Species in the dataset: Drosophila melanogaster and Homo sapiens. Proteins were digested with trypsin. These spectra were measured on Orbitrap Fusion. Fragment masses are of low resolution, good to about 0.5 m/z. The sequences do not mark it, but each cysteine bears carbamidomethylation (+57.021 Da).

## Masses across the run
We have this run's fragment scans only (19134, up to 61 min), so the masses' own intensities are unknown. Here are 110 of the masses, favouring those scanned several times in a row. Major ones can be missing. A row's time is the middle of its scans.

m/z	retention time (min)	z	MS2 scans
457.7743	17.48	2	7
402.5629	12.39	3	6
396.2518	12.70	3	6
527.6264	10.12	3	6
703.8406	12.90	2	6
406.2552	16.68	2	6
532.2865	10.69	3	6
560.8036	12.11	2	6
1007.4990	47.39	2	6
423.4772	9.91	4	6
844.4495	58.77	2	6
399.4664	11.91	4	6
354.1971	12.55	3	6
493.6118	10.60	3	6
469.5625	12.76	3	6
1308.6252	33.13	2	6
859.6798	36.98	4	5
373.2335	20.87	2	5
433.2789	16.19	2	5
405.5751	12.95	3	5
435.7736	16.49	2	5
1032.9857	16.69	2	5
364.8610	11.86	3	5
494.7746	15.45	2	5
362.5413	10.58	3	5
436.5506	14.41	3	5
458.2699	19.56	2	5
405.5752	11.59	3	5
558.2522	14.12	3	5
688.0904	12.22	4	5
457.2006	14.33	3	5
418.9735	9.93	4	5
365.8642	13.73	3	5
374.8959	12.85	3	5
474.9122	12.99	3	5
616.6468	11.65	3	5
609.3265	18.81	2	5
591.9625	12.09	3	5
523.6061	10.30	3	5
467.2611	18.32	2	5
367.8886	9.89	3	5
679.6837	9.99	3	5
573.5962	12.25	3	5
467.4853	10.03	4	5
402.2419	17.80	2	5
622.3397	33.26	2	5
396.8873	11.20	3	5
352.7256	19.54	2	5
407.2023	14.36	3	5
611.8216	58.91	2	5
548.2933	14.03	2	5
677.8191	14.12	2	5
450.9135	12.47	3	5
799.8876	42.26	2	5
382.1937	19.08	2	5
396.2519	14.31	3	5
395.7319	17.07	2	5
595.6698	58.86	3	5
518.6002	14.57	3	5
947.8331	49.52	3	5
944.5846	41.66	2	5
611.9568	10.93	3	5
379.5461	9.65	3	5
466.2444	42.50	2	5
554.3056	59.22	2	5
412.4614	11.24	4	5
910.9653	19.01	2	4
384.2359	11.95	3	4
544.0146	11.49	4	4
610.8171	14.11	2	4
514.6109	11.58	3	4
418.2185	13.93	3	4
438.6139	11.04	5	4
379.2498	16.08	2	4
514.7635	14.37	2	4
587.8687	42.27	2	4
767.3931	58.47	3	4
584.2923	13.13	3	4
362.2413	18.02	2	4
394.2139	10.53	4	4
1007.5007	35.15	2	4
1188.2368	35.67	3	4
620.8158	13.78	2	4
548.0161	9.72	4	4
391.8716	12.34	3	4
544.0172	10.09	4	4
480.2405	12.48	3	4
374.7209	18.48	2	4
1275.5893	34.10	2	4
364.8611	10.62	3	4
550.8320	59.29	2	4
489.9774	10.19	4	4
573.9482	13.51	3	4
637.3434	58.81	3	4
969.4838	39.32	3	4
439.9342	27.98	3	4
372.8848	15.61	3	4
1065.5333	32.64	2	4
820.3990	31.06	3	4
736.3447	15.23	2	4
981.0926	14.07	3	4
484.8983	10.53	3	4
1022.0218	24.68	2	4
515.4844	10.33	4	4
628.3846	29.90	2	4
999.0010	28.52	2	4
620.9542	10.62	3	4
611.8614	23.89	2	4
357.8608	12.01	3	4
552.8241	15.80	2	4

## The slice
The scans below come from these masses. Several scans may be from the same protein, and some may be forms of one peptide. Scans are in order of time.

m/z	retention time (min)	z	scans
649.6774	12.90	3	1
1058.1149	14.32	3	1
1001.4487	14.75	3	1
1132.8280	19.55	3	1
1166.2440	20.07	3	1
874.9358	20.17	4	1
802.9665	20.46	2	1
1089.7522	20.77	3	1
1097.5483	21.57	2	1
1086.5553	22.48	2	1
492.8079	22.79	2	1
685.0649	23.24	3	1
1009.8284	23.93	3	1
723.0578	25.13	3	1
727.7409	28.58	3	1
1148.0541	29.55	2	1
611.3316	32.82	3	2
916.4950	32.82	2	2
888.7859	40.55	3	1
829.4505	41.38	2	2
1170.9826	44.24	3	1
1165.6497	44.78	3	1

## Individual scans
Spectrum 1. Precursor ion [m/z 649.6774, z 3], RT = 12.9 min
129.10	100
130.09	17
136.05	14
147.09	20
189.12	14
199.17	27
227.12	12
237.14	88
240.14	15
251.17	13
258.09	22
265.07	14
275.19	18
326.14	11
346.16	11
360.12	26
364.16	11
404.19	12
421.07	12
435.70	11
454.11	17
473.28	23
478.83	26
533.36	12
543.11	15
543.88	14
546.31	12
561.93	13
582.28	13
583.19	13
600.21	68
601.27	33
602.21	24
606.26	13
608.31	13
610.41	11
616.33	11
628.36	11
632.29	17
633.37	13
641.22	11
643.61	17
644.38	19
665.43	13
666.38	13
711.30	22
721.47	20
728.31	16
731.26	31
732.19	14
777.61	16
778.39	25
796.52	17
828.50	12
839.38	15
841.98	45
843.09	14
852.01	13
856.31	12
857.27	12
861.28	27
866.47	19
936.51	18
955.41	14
Call: TYKLDKDQVQQPVEQK
Estimated probability: 99%
Labelled peaks: 129.10: y1-H2O+, 136.05: immonium Y, 147.09: y1+, 237.14: a2+, 258.09: y2-NH3+, 265.07: b2+, 275.19: y2+, 404.19: y3+, 546.31: b9++, 582.28: y5-H2O+, 600.21: y5+, 601.27: y5+ 13C, 610.41: b10++, 711.30: y6-NH3+, 721.47: y12++ or a6+, 728.31: y6+, 731.26: b6-H2O+, 732.19: b6-H2O+ 13C, 839.38: y7-NH3+, 841.98: y14++, 856.31: y7+, 955.41: y8+

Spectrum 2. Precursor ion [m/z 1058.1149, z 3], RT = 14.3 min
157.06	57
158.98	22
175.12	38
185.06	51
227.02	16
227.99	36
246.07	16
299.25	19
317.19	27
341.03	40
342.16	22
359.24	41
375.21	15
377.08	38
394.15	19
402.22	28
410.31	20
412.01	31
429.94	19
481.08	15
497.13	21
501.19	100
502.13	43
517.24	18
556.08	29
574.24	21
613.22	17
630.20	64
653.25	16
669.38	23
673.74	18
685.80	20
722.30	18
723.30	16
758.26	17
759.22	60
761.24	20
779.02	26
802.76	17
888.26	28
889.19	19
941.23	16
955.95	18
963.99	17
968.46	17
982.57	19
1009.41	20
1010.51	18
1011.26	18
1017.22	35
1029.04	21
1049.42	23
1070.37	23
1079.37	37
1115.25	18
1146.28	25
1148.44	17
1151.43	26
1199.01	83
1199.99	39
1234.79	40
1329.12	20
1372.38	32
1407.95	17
Call: LASSASSTAPAAHPSDDSEEDEEEEEPSAAR
Estimated probability: 99%
Labelled peaks: 157.06: a2+, 158.98: y3++, 175.12: y1+, 185.06: b2+, 227.99: y2-H2O+, 246.07: y2+, 317.19: y3+, 341.03: b4-H2O+, 359.24: b4+, 402.22: a5+, 429.94: b5+, 501.19: y5+, 502.13: y5+ 13C, 517.24: b6+, 613.22: y6-NH3+, 630.20: y6+, 758.26: b9-H2O+, 759.22: y7+, 888.26: y8+, 889.19: y8+ 13C, 1011.26: y18++, 1017.22: y9+, 1079.37: y19++, 1115.25: y20++, 1146.28: y10+, 1199.01: y22++, 1234.79: y23++, 1372.38: y26++, 1407.95: y27++

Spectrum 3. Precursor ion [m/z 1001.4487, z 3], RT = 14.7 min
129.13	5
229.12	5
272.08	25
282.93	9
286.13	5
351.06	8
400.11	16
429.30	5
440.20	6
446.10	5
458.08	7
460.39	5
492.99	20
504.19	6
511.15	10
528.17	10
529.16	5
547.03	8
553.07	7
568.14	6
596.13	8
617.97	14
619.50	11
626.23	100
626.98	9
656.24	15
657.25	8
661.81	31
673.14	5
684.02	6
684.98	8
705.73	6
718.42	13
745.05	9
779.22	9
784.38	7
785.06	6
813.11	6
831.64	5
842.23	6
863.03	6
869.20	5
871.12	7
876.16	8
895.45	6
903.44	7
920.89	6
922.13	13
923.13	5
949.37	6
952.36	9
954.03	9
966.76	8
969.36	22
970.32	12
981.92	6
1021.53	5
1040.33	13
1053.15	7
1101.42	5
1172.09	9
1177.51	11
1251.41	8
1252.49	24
Call: TTTTAAGSDTDDNSDNIAPNAGQQQQQPR
Estimated probability: 90%
Labelled peaks: 272.08: y2+, 286.13: b3-H2O+, 400.11: y3+, 458.08: b5-H2O+, 511.15: y4-NH3+, 528.17: y4+, 547.03: b6+, 626.23: y11++ or b13++, 656.24: y5+, 657.25: y5+ 13C, 661.81: y12++, 673.14: b8-H2O+, 718.42: y13++ or b15-H2O++, 876.16: b18++ or y16++, 952.36: y8-NH3+, 969.36: y8+, 970.32: y8+ 13C, 1040.33: y9+, 1251.41: b13+

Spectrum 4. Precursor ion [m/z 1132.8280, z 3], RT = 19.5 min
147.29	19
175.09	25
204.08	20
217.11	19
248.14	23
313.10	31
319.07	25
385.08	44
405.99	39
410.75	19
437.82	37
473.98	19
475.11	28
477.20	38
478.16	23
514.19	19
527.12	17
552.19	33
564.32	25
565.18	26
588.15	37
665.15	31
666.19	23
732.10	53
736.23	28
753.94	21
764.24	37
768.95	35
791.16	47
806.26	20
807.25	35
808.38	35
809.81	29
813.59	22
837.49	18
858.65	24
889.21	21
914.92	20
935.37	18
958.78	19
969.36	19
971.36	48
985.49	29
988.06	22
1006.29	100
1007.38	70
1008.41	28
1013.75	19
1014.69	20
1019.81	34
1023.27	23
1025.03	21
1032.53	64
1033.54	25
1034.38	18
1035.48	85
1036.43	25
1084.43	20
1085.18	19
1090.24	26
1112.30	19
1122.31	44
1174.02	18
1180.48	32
Call: QQSQNYSESSFVDTSGDQGNTEAQAATSASATK isolated at M+1
Estimated probability: 55%
Alternative assignments: QQSQNYSESSFVDTSGDQGN(+0.98)TEAQAATSASATK (prob. 20%)
Labelled peaks, assuming the first: 248.14: y2+, 319.07: y3+, 405.99: y4+, 477.20: y5+, 564.32: y6+, 665.15: y7+, 736.23: y8+, 807.25: y9+, 935.37: y10+, 1006.29: y11+, 1007.38: y11+ 13C, 1023.27: b19++

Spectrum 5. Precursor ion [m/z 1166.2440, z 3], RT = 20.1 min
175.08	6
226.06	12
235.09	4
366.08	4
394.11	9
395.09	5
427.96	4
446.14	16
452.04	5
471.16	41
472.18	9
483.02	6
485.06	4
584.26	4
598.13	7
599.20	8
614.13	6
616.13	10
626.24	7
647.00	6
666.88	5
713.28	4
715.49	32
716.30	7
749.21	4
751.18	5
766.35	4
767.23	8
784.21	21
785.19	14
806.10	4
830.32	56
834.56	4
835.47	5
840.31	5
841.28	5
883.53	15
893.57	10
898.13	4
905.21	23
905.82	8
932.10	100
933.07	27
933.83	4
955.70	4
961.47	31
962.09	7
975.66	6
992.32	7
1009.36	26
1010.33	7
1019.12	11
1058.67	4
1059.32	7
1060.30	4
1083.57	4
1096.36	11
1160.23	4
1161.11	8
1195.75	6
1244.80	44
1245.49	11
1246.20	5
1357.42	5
Call: GLTDNDPAPQPPQESSPPPAAPHVQQQQIPAQR
Estimated probability: 99%
Labelled peaks: 175.08: y1+, 471.16: y4+, 472.18: y4+ 13C, 483.02: b5-H2O+, 584.26: y5+, 599.20: b6-NH3+, 616.13: b6+, 666.88: y11++, 713.28: b7+, 715.49: y12++, 767.23: b8-NH3+, 784.21: b8+, 785.19: b8+ 13C, 830.32: y23+++, 840.31: y7+, 883.53: y16++, 905.21: y25+++, 905.82: b18-H2O++, 932.10: y17++, 961.47: y27+++, 992.32: b10-NH3+, 1009.36: b10+, 1010.33: b10+ 13C, 1019.12: y19++, 1083.57: y20++, 1096.36: y9+, 1244.80: y23++

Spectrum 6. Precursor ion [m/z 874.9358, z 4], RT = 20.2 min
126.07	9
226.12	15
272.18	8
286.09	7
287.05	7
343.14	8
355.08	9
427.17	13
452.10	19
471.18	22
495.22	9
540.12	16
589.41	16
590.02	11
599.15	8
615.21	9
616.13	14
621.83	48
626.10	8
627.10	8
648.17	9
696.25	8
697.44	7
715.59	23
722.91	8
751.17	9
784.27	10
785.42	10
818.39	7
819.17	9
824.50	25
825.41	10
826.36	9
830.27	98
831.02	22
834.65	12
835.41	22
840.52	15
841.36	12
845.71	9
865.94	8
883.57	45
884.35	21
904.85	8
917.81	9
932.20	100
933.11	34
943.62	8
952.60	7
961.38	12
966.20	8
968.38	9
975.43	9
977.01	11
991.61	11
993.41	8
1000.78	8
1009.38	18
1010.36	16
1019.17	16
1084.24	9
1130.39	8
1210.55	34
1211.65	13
The same neutral mass as scan 5, at another charge and at about the same time. The peaks in common include scan 5's y4+, y7+, y12++, y16++, y17++, y19++, y23+++ and y27+++.
Call: GLTDNDPAPQPPQESSPPPAAPHVQQQQIPAQR
Estimated probability: 90%
Labelled peaks: 272.18: b3+, 286.09: y2-NH3+, 471.18: y4+, 599.15: b6-NH3+, 616.13: b6+, 621.83: y17+++, 696.25: b7-NH3+, 715.59: y12++, 722.91: y20+++, 784.27: b8+, 830.27: y23+++, 840.52: y7+, 883.57: y16++, 932.20: y17++, 961.38: y27+++, 968.38: y8+, 975.43: y18++, 1009.38: b10+, 1019.17: y19++

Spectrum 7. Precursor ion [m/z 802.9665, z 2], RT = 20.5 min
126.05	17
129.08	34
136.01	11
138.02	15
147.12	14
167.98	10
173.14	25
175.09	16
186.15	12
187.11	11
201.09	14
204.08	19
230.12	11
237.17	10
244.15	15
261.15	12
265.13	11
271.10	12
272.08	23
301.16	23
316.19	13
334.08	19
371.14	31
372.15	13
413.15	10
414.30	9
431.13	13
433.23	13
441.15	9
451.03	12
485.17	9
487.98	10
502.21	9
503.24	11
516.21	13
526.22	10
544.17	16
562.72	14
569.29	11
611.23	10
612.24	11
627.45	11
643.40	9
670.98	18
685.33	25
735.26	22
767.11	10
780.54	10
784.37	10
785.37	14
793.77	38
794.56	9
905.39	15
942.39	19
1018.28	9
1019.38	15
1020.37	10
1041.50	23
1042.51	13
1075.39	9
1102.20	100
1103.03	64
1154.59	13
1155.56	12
Call: YTSVIVEKPLTIGGK
Estimated probability: 99%
Labelled peaks: 129.08: y1-H2O+, 147.12: y1+, 204.08: y2+, 237.17: a2+, 244.15: y3-NH3+, 261.15: y3+, 265.13: b2+, 334.08: b3-H2O+, 433.23: b4-H2O+, 451.03: b4+, 627.45: y12++, 670.98: y13++, 685.33: y7+, 793.77: parent-H2O++, 942.39: y9+, 1041.50: y10+, 1042.51: y10+ 13C, 1154.59: y11+, 1155.56: y11+ 13C

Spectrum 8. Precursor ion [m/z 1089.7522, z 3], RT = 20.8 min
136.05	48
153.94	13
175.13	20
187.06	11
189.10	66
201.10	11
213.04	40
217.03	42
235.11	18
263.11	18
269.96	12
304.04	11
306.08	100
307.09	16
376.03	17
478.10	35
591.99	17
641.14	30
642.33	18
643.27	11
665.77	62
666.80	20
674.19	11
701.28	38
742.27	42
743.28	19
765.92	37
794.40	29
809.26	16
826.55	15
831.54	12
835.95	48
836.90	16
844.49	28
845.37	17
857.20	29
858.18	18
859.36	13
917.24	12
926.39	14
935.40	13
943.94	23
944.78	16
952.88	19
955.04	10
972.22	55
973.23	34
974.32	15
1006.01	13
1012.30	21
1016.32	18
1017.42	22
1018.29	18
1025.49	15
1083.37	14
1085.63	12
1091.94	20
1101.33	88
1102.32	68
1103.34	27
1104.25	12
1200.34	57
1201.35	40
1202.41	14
Call: SEPDYSEDHGDAAGDAEGTYVEDDTYGDMR
Estimated probability: 99%
Labelled peaks: 136.05: immonium Y, 175.13: y1+, 189.10: a2+, 217.03: b2+, 306.08: y2+, 478.10: y4+, 641.14: y5+, 742.27: y6+, 743.28: y6+ 13C, 809.26: b16++, 857.20: y7+, 858.18: y7+ 13C, 943.94: b19-H2O++, 952.88: b19++, 972.22: y8+, 973.23: y8+ 13C, 1025.49: b20-H2O++, 1101.33: y9+, 1102.32: y9+ 13C, 1200.34: y10+, 1201.35: y10+ 13C

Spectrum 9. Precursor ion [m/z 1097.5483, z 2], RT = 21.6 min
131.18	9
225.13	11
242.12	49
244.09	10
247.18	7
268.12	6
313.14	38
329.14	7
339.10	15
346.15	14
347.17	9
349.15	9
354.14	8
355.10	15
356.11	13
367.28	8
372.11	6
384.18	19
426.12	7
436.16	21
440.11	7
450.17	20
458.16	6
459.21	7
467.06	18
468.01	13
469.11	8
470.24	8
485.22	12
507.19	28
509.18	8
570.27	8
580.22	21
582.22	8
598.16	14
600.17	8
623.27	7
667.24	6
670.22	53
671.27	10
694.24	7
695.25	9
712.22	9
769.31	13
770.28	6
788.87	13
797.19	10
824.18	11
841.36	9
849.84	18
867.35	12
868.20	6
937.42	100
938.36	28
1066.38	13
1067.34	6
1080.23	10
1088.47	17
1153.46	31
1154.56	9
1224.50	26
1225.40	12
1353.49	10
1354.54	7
Call: LQAATLNEEASEPAVYASTTK
Estimated probability: 99%
Labelled peaks: 225.13: b2-NH3+, 242.12: b2+, 313.14: b3+, 349.15: y3+, 384.18: b4+, 436.16: y4+, 485.22: b5+, 507.19: y5+, 570.27: a6+, 580.22: b6-H2O+, 598.16: b6+, 670.22: y6+, 671.27: y6+ 13C, 694.24: b7-H2O+, 695.25: b7-NH3+, 712.22: b7+, 769.31: y7+, 770.28: y7+ 13C, 841.36: b8+, 937.42: y9+, 938.36: y9+ 13C, 1066.38: y10+, 1067.34: y10+ 13C, 1088.47: parent-H2O++, 1153.46: y11+, 1154.56: y11+ 13C, 1224.50: y12+, 1225.40: y12+ 13C, 1353.49: y13+, 1354.54: b13+

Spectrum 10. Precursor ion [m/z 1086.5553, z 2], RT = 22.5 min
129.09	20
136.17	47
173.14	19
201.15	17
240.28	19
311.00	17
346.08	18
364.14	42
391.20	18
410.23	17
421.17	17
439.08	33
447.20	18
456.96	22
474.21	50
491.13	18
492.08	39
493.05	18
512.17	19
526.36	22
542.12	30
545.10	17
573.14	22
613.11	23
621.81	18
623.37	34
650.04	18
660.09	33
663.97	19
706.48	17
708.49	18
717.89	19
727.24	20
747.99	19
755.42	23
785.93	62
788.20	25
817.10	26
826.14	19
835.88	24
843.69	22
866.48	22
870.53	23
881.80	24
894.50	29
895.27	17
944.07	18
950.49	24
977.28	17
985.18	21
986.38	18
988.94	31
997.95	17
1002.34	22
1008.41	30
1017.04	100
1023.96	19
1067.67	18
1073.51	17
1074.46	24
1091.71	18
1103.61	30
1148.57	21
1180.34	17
Call: TVYGAVSTTGSGTIEGTVSGTVK
Estimated probability: 90%
Labelled peaks: 129.09: y1-H2O+, 136.17: immonium Y, 173.14: a2+, 201.15: b2+, 346.08: b3-H2O+, 364.14: b3+, 421.17: b4+, 474.21: b5-H2O+, 491.13: y5+, 492.08: b5+, 747.99: y16++, 1091.71: y11+, 1148.57: y12+

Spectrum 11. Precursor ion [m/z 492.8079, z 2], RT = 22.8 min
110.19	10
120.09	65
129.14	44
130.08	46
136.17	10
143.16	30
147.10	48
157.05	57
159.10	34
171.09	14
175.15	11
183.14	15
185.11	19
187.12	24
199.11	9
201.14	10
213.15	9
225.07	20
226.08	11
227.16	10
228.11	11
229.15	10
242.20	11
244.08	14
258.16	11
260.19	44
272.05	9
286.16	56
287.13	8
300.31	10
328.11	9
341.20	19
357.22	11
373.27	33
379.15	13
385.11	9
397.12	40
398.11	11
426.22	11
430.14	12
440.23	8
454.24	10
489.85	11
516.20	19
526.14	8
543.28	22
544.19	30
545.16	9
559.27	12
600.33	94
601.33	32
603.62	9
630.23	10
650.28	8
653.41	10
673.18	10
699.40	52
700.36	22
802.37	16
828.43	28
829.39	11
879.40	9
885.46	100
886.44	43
Call: VGEVGGLLLK
Estimated probability: 99%
Labelled peaks: 129.14: a2+ or y1-H2O+, 147.10: y1+, 157.05: b2+, 258.16: a3+, 260.19: y2+, 286.16: b3+, 357.22: a4+, 373.27: y3+, 385.11: b4+, 543.28: y5+, 600.33: y6+, 601.33: y6+ 13C, 699.40: y7+, 700.36: y7+ 13C, 828.43: y8+, 829.39: y8+ 13C, 885.46: y9+, 886.44: y9+ 13C

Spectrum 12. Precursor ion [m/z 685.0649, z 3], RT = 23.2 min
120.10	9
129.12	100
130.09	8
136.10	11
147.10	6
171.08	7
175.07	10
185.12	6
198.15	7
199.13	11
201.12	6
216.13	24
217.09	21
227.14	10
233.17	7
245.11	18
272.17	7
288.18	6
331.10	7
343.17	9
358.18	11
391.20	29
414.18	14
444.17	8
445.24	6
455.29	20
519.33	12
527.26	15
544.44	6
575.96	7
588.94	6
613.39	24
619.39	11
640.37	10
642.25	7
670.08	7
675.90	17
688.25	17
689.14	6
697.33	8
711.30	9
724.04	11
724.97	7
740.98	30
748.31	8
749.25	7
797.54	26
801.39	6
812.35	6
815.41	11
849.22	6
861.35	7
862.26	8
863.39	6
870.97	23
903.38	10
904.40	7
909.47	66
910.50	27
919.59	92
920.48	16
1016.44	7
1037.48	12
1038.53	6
Call: SKPFLSGADIKPTALIAPAR
Estimated probability: 99%
Labelled peaks: 120.10: immonium F, 175.07: y1+, 198.15: b2-H2O+, 216.13: b2+, 343.17: y3+, 414.18: y4+, 455.29: y9++, 519.33: y10++, 527.26: y5+, 575.96: y11++, 640.37: y6+, 642.25: b6-H2O+, 697.33: y14++, 711.30: y7+, 740.98: y15++, 797.54: y16++, 812.35: y8+, 870.97: y17++, 903.38: b9+, 909.47: y9+, 910.50: y9+ 13C, 919.59: y18++, 1016.44: b10+, 1037.48: y10+, 1038.53: y10+ 13C

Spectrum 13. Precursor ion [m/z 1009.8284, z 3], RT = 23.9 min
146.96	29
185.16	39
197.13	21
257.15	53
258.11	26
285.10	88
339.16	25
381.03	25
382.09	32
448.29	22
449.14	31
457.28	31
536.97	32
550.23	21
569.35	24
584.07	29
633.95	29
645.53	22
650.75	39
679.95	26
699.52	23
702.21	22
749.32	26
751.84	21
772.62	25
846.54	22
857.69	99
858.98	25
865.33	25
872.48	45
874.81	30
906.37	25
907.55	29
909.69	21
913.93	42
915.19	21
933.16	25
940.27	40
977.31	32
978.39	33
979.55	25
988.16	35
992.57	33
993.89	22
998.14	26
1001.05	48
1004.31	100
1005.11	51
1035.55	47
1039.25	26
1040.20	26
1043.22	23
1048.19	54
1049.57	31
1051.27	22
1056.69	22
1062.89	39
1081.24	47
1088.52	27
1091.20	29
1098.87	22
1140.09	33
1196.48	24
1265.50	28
Call: HFNESETLDQLPLTHPEHFGNPVVGGR
Estimated probability: 90%
Labelled peaks: 257.15: a2+, 285.10: b2+, 381.03: b3-H2O+, 702.21: y13++, 857.69: y16++, 913.93: y17++ or b24+++, 915.19: y25+++, 933.16: b25+++, 978.39: y18++, 1035.55: y19++, 1265.50: y12+

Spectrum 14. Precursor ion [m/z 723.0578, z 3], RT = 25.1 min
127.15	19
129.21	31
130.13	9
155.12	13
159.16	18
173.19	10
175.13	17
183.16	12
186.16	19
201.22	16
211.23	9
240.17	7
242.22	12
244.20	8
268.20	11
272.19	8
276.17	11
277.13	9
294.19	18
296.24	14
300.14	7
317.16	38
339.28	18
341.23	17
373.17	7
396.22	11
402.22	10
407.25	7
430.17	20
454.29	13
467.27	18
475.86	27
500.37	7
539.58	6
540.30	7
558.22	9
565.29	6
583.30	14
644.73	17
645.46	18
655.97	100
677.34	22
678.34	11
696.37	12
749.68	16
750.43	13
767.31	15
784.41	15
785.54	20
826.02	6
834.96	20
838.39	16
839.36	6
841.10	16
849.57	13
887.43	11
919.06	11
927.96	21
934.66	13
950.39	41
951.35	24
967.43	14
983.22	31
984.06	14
Call: AMPGIQAPIPLKPAEGSSFAGK
Estimated probability: 90%
Labelled peaks: 129.21: y1-H2O+, 175.13: a2+, 186.16: y2-H2O+, 272.19: a3+, 300.14: b3+, 475.86: y10++, 500.37: y15+++, 644.73: y13++, 655.97: y20+++, 785.54: y16++, 849.57: y17++, 934.66: y19++, 950.39: y10+, 951.35: y10+ 13C, 983.22: y20++

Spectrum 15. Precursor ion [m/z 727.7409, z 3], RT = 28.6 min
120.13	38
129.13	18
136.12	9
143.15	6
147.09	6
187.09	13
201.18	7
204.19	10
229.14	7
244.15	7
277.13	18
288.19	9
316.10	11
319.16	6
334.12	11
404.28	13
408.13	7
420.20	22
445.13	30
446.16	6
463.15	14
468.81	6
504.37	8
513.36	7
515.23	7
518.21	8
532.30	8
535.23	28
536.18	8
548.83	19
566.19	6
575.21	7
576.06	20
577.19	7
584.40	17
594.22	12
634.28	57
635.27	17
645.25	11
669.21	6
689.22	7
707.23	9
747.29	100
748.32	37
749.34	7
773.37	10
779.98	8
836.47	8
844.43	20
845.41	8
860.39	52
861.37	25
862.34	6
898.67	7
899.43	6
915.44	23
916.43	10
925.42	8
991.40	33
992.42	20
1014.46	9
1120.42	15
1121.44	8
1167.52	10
Call: KPLPMSAQTAAAVAAQLQSLGK
Estimated probability: 99%
Labelled peaks: 129.13: y1-H2O+, 147.09: y1+, 187.09: y2-NH3+, 204.19: y2+, 404.28: y4+, 513.36: b10++, 515.23: y5-NH3+, 532.30: y5+, 548.83: b11++, 575.21: b12-H2O++, 584.40: b12++, 634.28: b13++, 645.25: y6+, 669.21: b14++, 707.23: b7-H2O+, 773.37: y7+, 836.47: b8-NH3+, 844.43: y8+, 845.41: y8+ 13C, 915.44: y9+, 916.43: y9+ 13C, 1014.46: y10+, 1167.52: b12+

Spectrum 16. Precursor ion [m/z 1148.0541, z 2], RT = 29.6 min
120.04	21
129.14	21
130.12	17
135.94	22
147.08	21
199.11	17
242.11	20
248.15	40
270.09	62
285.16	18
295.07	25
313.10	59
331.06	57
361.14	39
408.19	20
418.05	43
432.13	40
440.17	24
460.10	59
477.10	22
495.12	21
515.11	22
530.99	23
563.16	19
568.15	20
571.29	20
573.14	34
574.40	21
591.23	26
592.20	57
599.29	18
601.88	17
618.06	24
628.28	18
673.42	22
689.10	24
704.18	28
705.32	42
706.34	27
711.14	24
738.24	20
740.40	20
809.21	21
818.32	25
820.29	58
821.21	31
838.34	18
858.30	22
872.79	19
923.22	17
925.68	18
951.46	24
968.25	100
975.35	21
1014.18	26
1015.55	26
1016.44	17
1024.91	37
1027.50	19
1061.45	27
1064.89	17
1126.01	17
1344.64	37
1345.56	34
Call: SCLPSQFMPGESGVISSLSPSK
Estimated probability: 99%
Labelled peaks: 120.04: immonium F, 129.14: y1-H2O+, 147.08: y1+, 248.15: b2+, 331.06: y3+, 361.14: b3+, 418.05: y4+, 440.17: b4-H2O+, 618.06: y6+, 673.42: b6+, 705.32: y7+, 738.24: y15++, 818.32: y8+, 820.29: b7+, 821.21: b7+ 13C, 923.22: a8+, 951.46: b8+, 968.25: y19++, 1024.91: y20++, 1061.45: y11+, 1344.64: y14+, 1345.56: y14+ 13C

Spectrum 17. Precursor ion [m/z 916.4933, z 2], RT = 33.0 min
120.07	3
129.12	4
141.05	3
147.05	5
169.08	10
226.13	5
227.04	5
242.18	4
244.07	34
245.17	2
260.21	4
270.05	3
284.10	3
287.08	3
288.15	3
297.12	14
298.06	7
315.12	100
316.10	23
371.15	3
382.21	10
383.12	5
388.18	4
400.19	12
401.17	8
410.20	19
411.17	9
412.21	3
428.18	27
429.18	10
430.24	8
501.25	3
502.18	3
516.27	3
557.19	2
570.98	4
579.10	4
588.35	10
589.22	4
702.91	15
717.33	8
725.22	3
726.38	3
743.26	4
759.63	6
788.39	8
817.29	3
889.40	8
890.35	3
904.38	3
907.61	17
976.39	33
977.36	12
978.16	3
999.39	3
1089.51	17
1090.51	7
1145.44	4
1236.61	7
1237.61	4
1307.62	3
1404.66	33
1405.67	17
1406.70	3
Call: QDALPAFISTAESLQIK
Estimated probability: 99%
Labelled peaks: 120.07: immonium F, 129.12: y1-H2O+, 147.05: y1+, 226.13: b2-H2O+, 227.04: b2-NH3+, 242.18: y2-H2O+, 244.07: b2+, 260.21: y2+, 287.08: a3+, 297.12: b3-H2O+, 315.12: b3+, 371.15: y3-NH3+, 388.18: y3+, 400.19: a4+, 410.20: b4-H2O+, 428.18: b4+, 429.18: b4+ 13C, 501.25: y4+, 579.10: b6-NH3+, 588.35: y5+, 589.22: y5+ 13C, 702.91: y13++, 717.33: y6+, 725.22: b7-H2O+, 726.38: b7-NH3+, 743.26: b7+, 788.39: y7+, 889.40: y8+, 890.35: y8+ 13C, 907.61: parent-H2O++, 976.39: y9+, 977.36: y9+ 13C, 1089.51: y10+, 1090.51: y10+ 13C, 1236.61: y11+, 1237.61: y11+ 13C, 1307.62: y12+, 1404.66: y13+, 1405.67: y13+ 13C

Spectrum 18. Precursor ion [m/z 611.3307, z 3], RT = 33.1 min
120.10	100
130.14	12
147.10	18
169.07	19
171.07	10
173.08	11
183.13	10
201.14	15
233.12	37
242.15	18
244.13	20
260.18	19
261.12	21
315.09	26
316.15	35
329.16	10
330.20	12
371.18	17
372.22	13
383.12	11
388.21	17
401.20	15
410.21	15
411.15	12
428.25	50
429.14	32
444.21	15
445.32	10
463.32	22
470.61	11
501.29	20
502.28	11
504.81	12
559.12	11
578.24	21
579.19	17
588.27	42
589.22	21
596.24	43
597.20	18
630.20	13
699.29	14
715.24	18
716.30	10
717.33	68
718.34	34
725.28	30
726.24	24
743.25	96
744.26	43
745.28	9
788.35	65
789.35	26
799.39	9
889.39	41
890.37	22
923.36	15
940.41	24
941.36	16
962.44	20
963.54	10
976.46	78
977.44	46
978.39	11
The same neutral mass as scan 17, at another charge and at about the same time. The peaks in common include scan 17's y2+, y3+, y4+, y5+, y6+, y7+, y8+ and y9+.
Call: QDALPAFISTAESLQIK
Estimated probability: 99%
Labelled peaks: 120.10: immonium F, 147.10: y1+, 242.15: y2-H2O+, 244.13: b2+, 260.18: y2+, 315.09: b3+, 371.18: y3-NH3+, 388.21: y3+, 428.25: b4+, 463.32: b9-H2O++, 501.29: y4+, 578.24: b6-H2O+, 588.27: y5+, 589.22: y5+ 13C, 596.24: b6+, 597.20: b6+ 13C, 699.29: y6-H2O+, 717.33: y6+, 718.34: y6+ 13C, 725.28: b7-H2O+, 743.25: b7+, 744.26: b7+ 13C, 788.35: y7+, 789.35: y7+ 13C, 889.39: y8+, 890.37: y8+ 13C, 976.46: y9+, 977.44: y9+ 13C

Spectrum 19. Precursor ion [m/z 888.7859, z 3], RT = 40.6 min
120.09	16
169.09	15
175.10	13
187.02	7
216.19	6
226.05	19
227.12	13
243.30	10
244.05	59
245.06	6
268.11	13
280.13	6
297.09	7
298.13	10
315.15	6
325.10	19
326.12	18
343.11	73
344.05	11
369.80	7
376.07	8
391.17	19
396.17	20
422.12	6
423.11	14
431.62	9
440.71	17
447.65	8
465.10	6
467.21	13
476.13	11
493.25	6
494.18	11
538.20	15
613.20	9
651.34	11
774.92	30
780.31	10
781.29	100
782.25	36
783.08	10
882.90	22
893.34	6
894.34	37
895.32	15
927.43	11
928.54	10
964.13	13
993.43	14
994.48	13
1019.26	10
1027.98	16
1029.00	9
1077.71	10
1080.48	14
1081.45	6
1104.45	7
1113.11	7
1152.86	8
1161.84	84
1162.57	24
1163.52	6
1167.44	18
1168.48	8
Call: QDVPAVQAALEFLDSSVLPAHWDR
Estimated probability: 99%
Labelled peaks: 120.09: immonium F, 175.10: y1+, 226.05: b2-H2O+, 244.05: b2+, 315.15: a3+, 325.10: b3-H2O+, 343.11: b3+, 369.80: b7++, 391.17: y6++, 422.12: b4-H2O+, 423.11: b4-NH3+, 447.65: y7++, 476.13: y3+, 493.25: b5-H2O+, 494.18: b5-NH3+, 613.20: y4+, 774.92: y21+++, 781.29: y6+, 782.25: y6+ 13C, 882.90: parent-H2O+++, 893.34: y15++, 894.34: y7+, 895.32: y7+ 13C, 964.13: y17++, 993.43: y8+ or b10+, 1027.98: y18++, 1077.71: y19++, 1080.48: y9+, 1081.45: y9+ 13C, 1113.11: y20++, 1161.84: y21++, 1167.44: y10+, 1168.48: y10+ 13C

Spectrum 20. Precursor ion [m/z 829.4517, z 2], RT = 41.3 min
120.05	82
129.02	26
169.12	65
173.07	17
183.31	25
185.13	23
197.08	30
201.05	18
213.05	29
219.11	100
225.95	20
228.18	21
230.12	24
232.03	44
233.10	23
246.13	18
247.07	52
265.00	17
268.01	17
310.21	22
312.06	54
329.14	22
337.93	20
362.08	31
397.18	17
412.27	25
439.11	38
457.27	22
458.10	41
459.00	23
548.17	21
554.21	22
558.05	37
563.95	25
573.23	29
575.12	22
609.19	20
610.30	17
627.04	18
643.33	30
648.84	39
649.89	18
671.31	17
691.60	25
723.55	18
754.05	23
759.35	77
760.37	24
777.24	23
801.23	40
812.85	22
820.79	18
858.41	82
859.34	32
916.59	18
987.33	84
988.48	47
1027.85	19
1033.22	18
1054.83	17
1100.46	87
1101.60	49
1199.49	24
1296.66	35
Call: FVDPVLEVWDIIGR
Estimated probability: 99%
Labelled peaks: 219.11: a2+, 232.03: y2+, 247.07: b2+, 362.08: b3+, 458.10: y4+, 573.23: y5+, 643.33: a6+, 648.84: y11++, 671.31: b6+, 759.35: y6+, 760.37: y6+ 13C, 858.41: y7+, 859.34: y7+ 13C, 987.33: y8+, 988.48: y8+ 13C, 1100.46: y9+, 1101.60: y9+ 13C, 1199.49: y10+, 1296.66: y11+

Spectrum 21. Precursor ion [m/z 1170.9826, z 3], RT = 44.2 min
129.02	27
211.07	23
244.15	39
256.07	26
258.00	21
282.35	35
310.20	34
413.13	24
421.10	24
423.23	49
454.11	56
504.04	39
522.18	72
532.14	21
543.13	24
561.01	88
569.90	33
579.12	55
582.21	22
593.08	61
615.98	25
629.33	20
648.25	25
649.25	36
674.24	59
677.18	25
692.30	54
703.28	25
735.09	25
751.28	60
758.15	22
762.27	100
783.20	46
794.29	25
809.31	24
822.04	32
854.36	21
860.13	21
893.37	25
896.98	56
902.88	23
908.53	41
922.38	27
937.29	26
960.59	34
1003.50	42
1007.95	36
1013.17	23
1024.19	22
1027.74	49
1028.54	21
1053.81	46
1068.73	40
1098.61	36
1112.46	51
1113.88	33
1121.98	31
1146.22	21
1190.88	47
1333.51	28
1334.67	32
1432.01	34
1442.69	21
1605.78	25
Call: SISSFGIPIVLPEIPASVVVATPALMVASAATVM(+15.99)R
Estimated probability: 90%
Labelled peaks: 211.07: y3++, 421.10: y3+, 522.18: y4+ or b5+, 579.12: b6+, 593.08: y5+, 674.24: b7-H2O+, 692.30: b7+, 751.28: y7+, 893.37: y18-NH3++ or y18-H2O++, 1003.50: b20++, 1333.51: y13+

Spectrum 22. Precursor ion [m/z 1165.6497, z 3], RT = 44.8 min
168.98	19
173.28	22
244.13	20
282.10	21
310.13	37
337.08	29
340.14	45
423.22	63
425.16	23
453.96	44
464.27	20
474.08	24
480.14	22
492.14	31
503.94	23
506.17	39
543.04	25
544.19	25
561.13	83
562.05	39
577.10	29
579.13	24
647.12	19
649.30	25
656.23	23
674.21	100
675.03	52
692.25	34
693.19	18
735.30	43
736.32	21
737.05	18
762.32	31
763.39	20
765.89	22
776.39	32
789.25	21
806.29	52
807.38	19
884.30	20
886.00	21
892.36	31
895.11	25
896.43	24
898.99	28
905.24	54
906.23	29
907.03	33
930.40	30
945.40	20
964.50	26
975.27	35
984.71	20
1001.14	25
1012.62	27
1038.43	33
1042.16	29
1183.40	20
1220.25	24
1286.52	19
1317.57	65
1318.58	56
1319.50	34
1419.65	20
Relative to scan 21, this peptide measures about 16.00 Da lighter. The peaks in common include scan 21's b6+ and b7+. Moved by the same mass: that scan's y5+ to 577.10, y7+ to 735.30, y13+ to 1317.57.
Call: SISSFGIPIVLPEIPASVVVATPALMVASAATVMR
Estimated probability: 90%
Labelled peaks: 506.17: y4+, 561.13: b6-H2O+, 562.05: b6-H2O+ 13C, 577.10: y5+, 579.13: b6+, 674.21: b7-H2O+, 675.03: b7-H2O+ 13C, 692.25: b7+, 693.19: b7+ 13C, 735.30: y7+, 736.32: y7+ 13C, 789.25: b8+ or y8-NH3+, 806.29: y8+, 807.38: y8+ 13C, 884.30: b9-H2O+, 905.24: y9+, 906.23: y9+ 13C, 1012.62: y21-H2O++, 1317.57: y13+, 1318.58: y13+ 13C

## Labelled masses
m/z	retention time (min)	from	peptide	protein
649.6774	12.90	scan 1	TYKLDKDQVQQPVEQK	htk
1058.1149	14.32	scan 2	LASSASSTAPAAHPSDDSEEDEEEEEPSAAR	htk
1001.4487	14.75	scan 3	TTTTAAGSDTDDNSDNIAPNAGQQQQQPR	htk
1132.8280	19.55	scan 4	QQSQNYSESSFVDTSGDQGNTEAQAATSASATK isolated at M+1 (uncertain)	mod(mdg4), if the peptide is right
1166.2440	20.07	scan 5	GLTDNDPAPQPPQESSPPPAAPHVQQQQIPAQR	mod(mdg4)
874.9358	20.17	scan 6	GLTDNDPAPQPPQESSPPPAAPHVQQQQIPAQR	mod(mdg4)
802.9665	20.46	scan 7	YTSVIVEKPLTIGGK	htk
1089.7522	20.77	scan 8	SEPDYSEDHGDAAGDAEGTYVEDDTYGDMR	mod(mdg4)
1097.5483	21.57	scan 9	LQAATLNEEASEPAVYASTTK	mod(mdg4)
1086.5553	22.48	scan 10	TVYGAVSTTGSGTIEGTVSGTVK	IP06776p (Q4V5R6)
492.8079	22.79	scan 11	VGEVGGLLLK	htk
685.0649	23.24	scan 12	SKPFLSGADIKPTALIAPAR	htk
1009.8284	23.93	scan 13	HFNESETLDQLPLTHPEHFGNPVVGGR	htk
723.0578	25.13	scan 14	AMPGIQAPIPLKPAEGSSFAGK	htk
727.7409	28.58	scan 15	KPLPMSAQTAAAVAAQLQSLGK	htk
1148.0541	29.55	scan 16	SCLPSQFMPGESGVISSLSPSK	mod(mdg4)
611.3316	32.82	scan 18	QDALPAFISTAESLQIK	mod(mdg4)
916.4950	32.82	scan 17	QDALPAFISTAESLQIK	mod(mdg4)
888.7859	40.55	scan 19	QDVPAVQAALEFLDSSVLPAHWDR	htk
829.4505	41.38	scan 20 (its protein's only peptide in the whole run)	FVDPVLEVWDIIGR	CCS-RA (rests on one peptide)
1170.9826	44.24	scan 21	SISSFGIPIVLPEIPASVVVATPALMVASAATVM(+15.99)R	htk
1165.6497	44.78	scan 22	SISSFGIPIVLPEIPASVVVATPALMVASAATVMR	htk

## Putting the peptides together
- Scans 1, 2, 3, 7, 11, 12, 13, 14, 15, 19, 21 and 22: 11 peptides of Hat-trick, isoform D (htk, Q9VWP5). These scans cover residues 117-143, 244-267, 960-990, 1157-1176, 1198-1212, 1493-1508, 1968-1989, 2017-2051, 2077-2086, 2309-2330 and 2343-2371 of its 2486 residues.
- Scans 5, 6, 8, 9, 16, 17 and 18: 5 peptides of Modifier of mdg4 (mod(mdg4), Q86B87). These scans cover residues 98-147, 314-343, 437-457 and 520-541 of its 610 residues. Scan 4 may belong here too.